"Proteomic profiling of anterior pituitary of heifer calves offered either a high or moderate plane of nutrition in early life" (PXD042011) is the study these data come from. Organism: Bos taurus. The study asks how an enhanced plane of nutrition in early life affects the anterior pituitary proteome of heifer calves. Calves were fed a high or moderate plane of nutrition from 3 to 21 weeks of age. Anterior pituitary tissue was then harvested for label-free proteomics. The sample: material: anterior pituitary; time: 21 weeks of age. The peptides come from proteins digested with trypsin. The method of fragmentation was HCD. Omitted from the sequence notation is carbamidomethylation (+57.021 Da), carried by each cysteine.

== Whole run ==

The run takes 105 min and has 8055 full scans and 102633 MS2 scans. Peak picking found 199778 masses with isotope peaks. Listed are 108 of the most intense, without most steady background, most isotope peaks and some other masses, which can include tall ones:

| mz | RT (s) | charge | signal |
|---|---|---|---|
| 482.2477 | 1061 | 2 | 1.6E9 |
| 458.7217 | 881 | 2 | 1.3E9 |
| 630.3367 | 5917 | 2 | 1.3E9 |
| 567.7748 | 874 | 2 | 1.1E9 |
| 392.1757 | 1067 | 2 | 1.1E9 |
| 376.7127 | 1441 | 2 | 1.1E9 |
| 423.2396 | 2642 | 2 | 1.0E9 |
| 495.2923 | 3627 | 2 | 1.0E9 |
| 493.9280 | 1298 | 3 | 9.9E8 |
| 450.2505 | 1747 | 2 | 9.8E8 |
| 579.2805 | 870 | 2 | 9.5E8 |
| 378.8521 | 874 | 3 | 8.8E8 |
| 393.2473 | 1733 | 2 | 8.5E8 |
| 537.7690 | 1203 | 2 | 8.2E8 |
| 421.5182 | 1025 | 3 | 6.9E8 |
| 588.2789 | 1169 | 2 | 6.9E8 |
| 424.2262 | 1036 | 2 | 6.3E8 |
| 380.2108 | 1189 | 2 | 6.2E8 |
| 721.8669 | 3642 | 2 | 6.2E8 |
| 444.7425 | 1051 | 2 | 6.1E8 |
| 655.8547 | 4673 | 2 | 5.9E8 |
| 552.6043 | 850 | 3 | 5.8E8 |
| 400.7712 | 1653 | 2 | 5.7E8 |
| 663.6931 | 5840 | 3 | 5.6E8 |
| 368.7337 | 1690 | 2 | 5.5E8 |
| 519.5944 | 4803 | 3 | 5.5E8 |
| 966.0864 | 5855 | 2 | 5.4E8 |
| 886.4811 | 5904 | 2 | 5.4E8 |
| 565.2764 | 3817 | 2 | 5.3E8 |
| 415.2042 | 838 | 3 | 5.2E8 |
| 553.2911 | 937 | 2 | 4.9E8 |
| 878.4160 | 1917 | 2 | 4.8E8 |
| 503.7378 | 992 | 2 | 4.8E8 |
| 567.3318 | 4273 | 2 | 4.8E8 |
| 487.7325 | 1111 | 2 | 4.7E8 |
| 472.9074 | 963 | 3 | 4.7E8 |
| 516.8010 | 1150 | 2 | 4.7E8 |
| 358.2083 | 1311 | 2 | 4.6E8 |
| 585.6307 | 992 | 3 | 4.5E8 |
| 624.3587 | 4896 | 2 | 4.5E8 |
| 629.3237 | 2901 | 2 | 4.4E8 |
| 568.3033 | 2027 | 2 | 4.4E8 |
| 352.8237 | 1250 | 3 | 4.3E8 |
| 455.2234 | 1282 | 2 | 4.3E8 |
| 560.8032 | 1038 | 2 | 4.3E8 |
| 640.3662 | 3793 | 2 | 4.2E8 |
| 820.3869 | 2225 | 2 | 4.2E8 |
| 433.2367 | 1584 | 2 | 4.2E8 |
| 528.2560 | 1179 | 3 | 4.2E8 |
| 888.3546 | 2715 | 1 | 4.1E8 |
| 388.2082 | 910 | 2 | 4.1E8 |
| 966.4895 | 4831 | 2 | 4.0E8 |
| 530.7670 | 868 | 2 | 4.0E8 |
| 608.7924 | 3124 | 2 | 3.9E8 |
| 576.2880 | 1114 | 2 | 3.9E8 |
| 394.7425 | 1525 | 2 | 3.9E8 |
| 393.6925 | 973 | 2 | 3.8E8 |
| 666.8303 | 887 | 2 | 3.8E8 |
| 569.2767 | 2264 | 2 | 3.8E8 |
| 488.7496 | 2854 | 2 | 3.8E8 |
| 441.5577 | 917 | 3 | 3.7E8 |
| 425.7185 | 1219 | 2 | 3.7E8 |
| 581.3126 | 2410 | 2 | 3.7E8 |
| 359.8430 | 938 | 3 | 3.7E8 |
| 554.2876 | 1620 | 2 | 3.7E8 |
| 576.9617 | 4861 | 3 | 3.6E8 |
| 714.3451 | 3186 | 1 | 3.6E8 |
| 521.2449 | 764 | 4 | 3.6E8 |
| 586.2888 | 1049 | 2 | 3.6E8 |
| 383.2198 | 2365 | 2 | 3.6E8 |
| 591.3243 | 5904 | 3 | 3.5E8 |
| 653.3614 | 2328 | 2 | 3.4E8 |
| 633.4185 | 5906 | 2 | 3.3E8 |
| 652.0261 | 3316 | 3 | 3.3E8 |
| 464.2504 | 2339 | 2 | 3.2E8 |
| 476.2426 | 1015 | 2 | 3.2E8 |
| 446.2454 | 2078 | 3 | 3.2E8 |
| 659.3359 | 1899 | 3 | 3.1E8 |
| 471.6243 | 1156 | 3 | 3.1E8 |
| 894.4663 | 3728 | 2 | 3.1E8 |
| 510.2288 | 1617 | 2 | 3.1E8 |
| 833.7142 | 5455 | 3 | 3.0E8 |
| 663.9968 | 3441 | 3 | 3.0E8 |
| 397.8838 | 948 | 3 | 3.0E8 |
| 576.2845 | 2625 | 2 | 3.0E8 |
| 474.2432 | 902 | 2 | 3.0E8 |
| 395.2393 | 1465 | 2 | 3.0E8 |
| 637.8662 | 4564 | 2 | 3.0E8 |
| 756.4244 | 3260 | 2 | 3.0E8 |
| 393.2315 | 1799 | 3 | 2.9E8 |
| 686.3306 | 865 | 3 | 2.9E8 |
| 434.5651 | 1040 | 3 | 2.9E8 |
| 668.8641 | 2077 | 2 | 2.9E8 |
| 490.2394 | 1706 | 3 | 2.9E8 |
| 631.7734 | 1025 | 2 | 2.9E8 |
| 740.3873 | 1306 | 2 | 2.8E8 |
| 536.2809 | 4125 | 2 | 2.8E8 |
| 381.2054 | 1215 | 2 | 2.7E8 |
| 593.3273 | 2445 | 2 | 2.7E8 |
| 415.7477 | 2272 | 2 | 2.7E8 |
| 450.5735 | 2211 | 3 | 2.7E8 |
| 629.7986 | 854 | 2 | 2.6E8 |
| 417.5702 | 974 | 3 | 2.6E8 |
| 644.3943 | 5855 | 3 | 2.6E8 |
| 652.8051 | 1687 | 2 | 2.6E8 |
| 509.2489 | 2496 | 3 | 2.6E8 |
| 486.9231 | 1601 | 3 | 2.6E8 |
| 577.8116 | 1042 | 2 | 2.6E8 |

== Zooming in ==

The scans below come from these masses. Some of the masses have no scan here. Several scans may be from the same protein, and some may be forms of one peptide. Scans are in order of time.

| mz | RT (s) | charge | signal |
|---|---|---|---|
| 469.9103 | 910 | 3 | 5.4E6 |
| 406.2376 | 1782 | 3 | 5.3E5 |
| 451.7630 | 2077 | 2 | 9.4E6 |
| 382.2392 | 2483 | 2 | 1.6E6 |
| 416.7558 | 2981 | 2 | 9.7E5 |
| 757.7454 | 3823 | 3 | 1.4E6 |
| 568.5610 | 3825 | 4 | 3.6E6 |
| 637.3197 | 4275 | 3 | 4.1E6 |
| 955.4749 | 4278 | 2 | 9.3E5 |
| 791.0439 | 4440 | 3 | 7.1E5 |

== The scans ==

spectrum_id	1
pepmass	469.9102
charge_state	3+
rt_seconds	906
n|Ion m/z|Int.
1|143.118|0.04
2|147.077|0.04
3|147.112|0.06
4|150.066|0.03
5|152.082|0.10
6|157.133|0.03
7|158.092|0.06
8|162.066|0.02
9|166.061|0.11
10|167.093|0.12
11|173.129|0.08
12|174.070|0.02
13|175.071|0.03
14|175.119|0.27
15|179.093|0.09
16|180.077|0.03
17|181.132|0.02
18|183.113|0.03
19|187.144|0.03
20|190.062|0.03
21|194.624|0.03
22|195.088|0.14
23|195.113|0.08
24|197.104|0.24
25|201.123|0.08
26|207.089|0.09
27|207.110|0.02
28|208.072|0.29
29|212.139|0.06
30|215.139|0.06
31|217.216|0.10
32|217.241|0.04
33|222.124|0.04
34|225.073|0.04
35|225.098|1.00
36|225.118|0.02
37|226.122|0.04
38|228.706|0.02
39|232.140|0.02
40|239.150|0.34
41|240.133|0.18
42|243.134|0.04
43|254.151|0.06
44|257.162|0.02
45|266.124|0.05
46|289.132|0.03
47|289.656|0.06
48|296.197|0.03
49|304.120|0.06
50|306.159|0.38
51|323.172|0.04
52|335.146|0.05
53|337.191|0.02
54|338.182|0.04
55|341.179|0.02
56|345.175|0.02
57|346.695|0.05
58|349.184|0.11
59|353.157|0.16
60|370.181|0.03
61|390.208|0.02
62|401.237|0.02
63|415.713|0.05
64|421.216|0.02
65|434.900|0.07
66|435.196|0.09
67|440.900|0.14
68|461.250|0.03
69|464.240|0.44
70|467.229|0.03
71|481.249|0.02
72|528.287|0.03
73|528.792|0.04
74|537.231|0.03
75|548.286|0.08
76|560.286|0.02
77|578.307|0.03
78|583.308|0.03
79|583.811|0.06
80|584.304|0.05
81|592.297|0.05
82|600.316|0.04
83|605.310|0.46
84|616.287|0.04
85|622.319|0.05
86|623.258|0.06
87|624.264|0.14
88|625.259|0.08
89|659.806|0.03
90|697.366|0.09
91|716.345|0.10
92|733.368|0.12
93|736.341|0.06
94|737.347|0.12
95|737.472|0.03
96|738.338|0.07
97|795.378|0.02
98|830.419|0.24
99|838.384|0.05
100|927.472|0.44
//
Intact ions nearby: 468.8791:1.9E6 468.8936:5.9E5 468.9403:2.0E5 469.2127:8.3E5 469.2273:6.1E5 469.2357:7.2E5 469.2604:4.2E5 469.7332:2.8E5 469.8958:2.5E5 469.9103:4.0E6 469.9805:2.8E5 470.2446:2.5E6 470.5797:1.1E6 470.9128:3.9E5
Fragment matches: {"175.119": "y1", "306.159": "y2", "548.286": "y4", "605.310": "y5", "733.368": "y6", "830.419": "y7", "415.713": "y7++", "927.472": "y8", "464.240": "y8++", "528.287": "y9++", "440.900": "y11+++", "225.098": "b2", "353.157": "b3", "481.249": "b4", "578.307": "b5", "289.656": "b5++", "338.182": "b6++", "158.092": "y1-NH3", "289.132": "y2-NH3", "716.345": "y6-NH3", "583.308": "y10-H2O++", "207.089": "b2-H2O", "335.146": "b3-H2O", "197.104": "a2", "195.113": "internal PP", "215.139": "internal IE-CO", "243.134": "internal IE", "257.162": "internal QK", "266.124": "internal HQ", "323.172": "internal PPQ", "622.319": "internal PPQGIE", "528.792": "y9++ 13C"}
Interpretation: SHQKPPQGIEMR
Certainty: almost certain, 99%

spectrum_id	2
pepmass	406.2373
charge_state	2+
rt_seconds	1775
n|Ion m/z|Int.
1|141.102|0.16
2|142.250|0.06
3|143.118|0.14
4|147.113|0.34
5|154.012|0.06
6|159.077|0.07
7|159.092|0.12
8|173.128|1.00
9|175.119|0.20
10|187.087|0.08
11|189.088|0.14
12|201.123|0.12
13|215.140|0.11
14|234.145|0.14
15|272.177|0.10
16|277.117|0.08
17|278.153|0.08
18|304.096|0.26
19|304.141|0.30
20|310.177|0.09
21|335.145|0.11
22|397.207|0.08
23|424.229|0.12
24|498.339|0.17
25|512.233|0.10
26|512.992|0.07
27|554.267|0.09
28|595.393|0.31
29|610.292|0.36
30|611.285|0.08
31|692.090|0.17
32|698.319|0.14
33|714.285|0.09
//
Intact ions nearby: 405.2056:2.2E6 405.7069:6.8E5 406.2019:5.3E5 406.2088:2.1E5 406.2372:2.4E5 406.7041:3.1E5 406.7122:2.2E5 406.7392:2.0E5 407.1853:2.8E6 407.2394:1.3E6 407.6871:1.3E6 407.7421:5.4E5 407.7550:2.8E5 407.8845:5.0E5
Fragment matches: {"147.113": "y1", "234.145": "y2", "397.207": "y3", "159.077": "b2"}
Interpretation: SAKKYSK
Certainty: less likely, 35%

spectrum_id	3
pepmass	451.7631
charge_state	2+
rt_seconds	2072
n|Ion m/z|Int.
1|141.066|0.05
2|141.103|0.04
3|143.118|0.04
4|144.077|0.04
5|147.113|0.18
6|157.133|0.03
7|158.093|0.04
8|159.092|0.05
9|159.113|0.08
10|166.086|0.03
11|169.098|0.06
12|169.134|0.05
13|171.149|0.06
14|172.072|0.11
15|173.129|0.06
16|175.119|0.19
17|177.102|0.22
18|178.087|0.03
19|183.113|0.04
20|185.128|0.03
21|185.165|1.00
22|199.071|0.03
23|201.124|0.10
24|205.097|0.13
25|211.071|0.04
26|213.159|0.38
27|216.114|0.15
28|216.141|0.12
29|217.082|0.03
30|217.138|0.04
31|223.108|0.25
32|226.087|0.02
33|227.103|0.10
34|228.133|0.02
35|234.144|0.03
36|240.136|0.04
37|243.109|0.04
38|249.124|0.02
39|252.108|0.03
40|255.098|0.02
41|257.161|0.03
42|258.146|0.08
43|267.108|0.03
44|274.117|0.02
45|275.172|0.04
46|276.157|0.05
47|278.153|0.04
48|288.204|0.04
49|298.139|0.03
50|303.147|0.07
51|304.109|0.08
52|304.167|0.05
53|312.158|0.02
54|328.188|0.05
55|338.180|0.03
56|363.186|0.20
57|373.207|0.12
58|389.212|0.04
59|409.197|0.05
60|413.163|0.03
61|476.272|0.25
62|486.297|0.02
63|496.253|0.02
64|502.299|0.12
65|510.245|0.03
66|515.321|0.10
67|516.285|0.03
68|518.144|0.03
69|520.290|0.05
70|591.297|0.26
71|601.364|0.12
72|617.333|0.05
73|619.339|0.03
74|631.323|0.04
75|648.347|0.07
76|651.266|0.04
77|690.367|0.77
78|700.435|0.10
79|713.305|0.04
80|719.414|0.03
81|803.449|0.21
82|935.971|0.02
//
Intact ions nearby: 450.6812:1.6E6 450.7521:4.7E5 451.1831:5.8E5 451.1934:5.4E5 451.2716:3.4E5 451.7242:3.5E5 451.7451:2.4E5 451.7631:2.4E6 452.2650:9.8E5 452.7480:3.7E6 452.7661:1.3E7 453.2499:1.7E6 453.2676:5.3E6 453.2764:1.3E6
Fragment matches: {"147.113": "y1", "276.157": "y2", "363.186": "y3", "476.272": "y4", "591.297": "y5", "690.367": "y6", "803.449": "y7", "213.159": "b2", "258.146": "y2-H2O", "185.165": "a2", "173.129": "internal IS-CO", "183.113": "internal IS-H2O", "199.071": "internal SE-H2O", "201.124": "internal IS", "217.082": "internal SE", "328.188": "internal LVD"}
Interpretation: VLVDISEK
Certainty: almost certain, 99%

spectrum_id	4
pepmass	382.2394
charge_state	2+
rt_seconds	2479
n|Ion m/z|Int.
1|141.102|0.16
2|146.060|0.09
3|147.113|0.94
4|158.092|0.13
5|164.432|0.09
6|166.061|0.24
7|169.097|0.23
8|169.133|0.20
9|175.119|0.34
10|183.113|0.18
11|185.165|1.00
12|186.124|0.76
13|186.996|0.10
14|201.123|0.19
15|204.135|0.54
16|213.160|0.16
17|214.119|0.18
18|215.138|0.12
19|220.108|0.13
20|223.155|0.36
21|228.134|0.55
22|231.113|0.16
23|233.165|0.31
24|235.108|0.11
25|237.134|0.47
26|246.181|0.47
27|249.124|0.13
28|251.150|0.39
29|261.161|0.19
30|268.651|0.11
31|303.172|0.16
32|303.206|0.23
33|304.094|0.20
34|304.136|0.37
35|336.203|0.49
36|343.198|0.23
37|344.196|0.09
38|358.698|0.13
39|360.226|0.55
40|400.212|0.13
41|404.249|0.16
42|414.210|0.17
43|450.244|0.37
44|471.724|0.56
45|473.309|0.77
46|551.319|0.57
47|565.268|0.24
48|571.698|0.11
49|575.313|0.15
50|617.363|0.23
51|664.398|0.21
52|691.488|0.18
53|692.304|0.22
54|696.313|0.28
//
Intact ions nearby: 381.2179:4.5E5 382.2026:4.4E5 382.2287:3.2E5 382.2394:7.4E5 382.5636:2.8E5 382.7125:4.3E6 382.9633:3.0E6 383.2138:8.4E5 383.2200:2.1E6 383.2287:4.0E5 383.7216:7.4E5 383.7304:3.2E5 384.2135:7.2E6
Fragment matches: {"147.113": "y1", "204.135": "y2", "303.206": "y3", "404.249": "y4", "551.319": "y5", "664.398": "y6", "213.160": "b2", "360.226": "b3", "617.363": "b6", "186.124": "y2-H2O", "185.165": "a2"}
Interpretation: VLFTVGK
Certainty: almost certain, 99%

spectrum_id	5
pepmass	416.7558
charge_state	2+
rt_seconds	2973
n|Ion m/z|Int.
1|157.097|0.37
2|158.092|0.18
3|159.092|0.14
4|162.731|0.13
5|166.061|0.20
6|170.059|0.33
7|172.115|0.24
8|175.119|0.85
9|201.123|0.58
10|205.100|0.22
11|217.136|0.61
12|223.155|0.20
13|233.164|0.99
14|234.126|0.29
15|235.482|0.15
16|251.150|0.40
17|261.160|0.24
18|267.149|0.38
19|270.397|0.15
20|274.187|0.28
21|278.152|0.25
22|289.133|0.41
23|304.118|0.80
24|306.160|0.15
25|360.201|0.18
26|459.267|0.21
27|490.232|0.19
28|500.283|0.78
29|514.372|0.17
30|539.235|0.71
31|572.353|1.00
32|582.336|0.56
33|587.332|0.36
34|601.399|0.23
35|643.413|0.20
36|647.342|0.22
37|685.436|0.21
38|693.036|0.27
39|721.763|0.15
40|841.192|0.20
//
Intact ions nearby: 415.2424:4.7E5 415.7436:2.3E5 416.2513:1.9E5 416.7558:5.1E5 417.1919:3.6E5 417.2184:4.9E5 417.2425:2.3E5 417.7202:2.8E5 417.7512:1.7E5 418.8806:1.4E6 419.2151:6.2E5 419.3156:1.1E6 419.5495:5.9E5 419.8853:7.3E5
Fragment matches: {"175.119": "y1", "274.187": "y2", "459.267": "y4", "572.353": "y5", "685.436": "y6", "261.160": "b2", "158.092": "y1-NH3", "233.164": "a2"}
Interpretation: FLLNAVR
Certainty: almost certain, 98%

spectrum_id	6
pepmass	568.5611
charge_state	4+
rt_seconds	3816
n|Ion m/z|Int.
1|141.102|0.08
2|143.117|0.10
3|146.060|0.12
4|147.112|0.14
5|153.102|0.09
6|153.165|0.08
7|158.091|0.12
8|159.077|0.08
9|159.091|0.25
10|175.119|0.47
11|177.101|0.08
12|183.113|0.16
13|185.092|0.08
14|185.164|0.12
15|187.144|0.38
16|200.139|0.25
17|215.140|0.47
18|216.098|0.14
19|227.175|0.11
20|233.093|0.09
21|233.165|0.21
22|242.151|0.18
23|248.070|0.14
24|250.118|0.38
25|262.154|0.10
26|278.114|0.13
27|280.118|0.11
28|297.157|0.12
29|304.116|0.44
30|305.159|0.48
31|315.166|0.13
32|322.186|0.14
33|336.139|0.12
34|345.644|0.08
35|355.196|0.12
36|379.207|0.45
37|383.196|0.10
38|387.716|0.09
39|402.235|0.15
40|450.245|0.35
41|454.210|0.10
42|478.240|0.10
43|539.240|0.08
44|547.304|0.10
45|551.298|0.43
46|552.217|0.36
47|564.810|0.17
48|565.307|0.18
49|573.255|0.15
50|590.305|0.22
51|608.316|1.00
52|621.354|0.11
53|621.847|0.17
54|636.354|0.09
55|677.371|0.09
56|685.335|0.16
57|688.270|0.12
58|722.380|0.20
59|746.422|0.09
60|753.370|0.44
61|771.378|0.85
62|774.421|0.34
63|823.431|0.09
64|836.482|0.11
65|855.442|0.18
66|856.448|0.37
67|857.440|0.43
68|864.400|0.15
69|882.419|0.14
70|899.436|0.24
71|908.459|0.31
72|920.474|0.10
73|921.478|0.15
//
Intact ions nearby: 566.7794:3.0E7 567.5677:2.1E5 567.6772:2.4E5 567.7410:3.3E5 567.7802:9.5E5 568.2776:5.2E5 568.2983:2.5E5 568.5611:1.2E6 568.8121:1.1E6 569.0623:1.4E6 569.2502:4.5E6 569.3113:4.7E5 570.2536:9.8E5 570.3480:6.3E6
Fragment matches: {"175.119": "y1", "322.186": "y2", "379.207": "y3", "450.245": "y4", "551.298": "y5", "608.316": "y6", "771.378": "y7", "899.436": "y8", "216.098": "b2", "315.166": "b3", "565.307": "b5", "636.354": "b6", "158.091": "y1-NH3", "305.159": "y2-NH3", "590.305": "y6-H2O", "753.370": "y7-H2O", "882.419": "y8-NH3", "297.157": "b3-H2O", "547.304": "b5-H2O", "746.422": "b7-H2O", "564.810": "b11-H2O++", "621.354": "b12-H2O++", "621.847": "b12-NH3++", "159.077": "internal GT", "200.139": "internal AK", "227.175": "internal LI", "242.151": "internal LQ"}
Interpretation: QSVLHAKPDGLILQYGTAGFR
Certainty: almost certain, 99%

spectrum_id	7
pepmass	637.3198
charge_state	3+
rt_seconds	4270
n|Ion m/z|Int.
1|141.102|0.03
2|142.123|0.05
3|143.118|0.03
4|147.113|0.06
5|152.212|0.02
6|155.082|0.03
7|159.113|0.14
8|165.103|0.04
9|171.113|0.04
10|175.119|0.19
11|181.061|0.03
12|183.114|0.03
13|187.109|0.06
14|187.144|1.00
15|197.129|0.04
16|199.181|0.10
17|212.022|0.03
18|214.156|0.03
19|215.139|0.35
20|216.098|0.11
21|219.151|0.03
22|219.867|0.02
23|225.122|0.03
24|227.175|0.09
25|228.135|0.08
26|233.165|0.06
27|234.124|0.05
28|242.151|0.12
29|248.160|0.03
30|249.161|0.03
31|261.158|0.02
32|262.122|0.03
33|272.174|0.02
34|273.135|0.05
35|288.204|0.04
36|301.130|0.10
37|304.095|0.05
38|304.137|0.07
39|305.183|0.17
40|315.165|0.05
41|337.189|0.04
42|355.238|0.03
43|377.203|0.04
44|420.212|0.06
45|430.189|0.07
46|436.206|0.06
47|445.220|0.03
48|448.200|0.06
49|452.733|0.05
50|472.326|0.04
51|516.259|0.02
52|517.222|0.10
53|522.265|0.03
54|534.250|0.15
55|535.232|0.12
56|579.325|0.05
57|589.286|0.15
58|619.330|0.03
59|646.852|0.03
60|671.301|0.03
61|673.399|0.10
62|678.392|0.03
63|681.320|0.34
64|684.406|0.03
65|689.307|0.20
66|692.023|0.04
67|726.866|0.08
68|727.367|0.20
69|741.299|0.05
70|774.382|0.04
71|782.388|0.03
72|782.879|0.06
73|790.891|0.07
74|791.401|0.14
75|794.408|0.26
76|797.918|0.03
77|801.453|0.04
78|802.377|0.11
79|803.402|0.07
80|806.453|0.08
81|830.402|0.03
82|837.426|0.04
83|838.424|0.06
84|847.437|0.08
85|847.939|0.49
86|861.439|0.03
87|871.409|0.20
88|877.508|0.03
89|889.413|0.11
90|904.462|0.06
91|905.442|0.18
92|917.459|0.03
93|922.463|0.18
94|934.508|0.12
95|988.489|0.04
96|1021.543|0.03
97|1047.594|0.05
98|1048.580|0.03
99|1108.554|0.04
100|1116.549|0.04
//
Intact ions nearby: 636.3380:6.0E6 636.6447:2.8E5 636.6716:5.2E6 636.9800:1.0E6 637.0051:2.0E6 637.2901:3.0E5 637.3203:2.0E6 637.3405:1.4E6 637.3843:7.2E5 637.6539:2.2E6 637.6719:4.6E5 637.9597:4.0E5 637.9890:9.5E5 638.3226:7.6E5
Fragment matches: {"147.113": "y1", "248.160": "y2", "305.183": "y3", "420.212": "y4", "534.250": "y5", "681.320": "y6", "794.408": "y7", "922.463": "y8", "1021.543": "y9", "1108.554": "y10", "301.130": "b2", "448.200": "b3", "535.232": "b4", "689.307": "b6", "802.377": "b7", "889.413": "b8", "445.220": "b8++", "988.489": "b9", "1116.549": "b10", "803.402": "b14++", "904.462": "y8-H2O", "905.442": "y8-NH3", "452.733": "y8-H2O++", "430.189": "b3-H2O", "517.222": "b4-H2O", "671.301": "b6-H2O", "871.409": "b8-H2O", "436.206": "b8-H2O++", "273.135": "a2", "315.165": "internal SVQ"}
Interpretation: HYFSPGLSVQLFNDGTK
Certainty: almost certain, 99%

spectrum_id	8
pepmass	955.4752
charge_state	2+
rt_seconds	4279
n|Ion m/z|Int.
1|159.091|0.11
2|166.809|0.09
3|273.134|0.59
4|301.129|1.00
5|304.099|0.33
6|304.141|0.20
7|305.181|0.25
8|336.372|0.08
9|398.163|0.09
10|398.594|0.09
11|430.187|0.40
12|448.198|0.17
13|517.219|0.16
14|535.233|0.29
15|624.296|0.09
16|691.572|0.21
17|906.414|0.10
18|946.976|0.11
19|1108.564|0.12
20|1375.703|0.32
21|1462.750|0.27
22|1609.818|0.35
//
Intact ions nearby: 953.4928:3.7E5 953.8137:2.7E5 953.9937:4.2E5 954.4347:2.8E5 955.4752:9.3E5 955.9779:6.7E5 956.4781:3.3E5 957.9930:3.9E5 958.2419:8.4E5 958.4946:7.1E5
The same neutral mass as scan 7, at another charge and at about the same time. The peaks in common include that scan's b2, b3, b4, y3 and y10.
Fragment matches: {"305.181": "y3", "1108.564": "y10", "1462.750": "y14", "1609.818": "y15", "301.129": "b2", "448.198": "b3", "535.233": "b4", "430.187": "b3-H2O", "517.219": "b4-H2O", "273.134": "a2"}
Interpretation: HYFSPGLSVQLFNDGTK
Certainty: highly likely, 90%

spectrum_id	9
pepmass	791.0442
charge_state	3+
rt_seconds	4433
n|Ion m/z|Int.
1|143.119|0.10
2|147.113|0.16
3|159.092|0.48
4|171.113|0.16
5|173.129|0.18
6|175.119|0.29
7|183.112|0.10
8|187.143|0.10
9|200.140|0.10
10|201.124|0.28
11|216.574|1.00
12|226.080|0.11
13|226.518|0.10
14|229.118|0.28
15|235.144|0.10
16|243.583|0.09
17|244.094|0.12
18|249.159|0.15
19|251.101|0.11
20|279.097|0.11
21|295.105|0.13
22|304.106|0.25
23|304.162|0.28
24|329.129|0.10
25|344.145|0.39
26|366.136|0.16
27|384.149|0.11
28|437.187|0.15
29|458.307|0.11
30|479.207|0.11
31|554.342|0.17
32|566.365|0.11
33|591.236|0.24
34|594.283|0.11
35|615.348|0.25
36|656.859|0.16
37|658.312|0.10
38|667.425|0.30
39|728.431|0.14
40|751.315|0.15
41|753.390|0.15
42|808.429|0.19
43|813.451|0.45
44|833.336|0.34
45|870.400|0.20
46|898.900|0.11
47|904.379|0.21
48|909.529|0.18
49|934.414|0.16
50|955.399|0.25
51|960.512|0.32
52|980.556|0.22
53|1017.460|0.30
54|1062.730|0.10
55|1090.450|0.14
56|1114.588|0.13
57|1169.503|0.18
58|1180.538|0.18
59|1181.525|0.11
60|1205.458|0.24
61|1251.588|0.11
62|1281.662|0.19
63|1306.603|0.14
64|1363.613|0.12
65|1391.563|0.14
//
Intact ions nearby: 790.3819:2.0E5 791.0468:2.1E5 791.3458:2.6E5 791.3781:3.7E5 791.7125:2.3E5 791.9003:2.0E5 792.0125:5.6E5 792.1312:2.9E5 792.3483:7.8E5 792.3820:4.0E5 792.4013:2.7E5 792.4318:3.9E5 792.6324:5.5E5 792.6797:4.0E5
Fragment matches: {"175.119": "y1", "304.162": "y2", "591.236": "y5", "833.336": "y7", "904.379": "y8", "1090.450": "y9", "1391.563": "y11", "554.342": "b6", "667.425": "b7", "909.529": "b10", "980.556": "b11", "1281.662": "b13", "159.092": "Imm-W"}
Interpretation: RGGGLLIGGQAWDWANQGDDER
Certainty: almost certain, 99%
Looks chimeric with: YLCSVTMLPLTER/2 at m/z 791.90, with b3 437.187, y5 615.348, y6 728.431, y8 960.512

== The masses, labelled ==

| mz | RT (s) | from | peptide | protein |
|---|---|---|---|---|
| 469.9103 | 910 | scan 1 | SHQKPPQGIEMR | PGM3 |
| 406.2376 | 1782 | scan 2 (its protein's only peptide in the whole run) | SAKKYSK (only a guess) | DCDC1, if the peptide is right (rests on one peptide) |
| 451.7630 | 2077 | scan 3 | VLVDISEK | PGM3 |
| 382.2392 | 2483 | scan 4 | VLFTVGK | TCAF1 |
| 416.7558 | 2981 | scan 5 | FLLNAVR | TCAF1 (or a close relative) |
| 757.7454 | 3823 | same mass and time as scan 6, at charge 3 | QSVLHAKPDGLILQYGTAGFR | PGM3 |
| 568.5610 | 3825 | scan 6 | QSVLHAKPDGLILQYGTAGFR | PGM3 |
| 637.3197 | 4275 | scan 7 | HYFSPGLSVQLFNDGTK | PGM3 |
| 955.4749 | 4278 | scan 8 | HYFSPGLSVQLFNDGTK | PGM3 |
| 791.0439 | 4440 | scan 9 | RGGGLLIGGQAWDWANQGDDER | TCAF1 |

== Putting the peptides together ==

- Scans 1, 3, 6, 7 and 8: 4 peptides of Phosphoacetylglucosamine mutase (PGM3, A0A3Q1LUV2). These scans cover residues 190-210, 286-293, 407-423 and 437-448 of its 723 residues.
- Scans 4, 5 and 9: 3 peptides of TRPM8 channel-associated factor 1 (TCAF1, A5PJN5). These scans cover residues 144-165, 275-281 and 285-291 of its 921 residues. 1 of the peptides could also come from a close relative.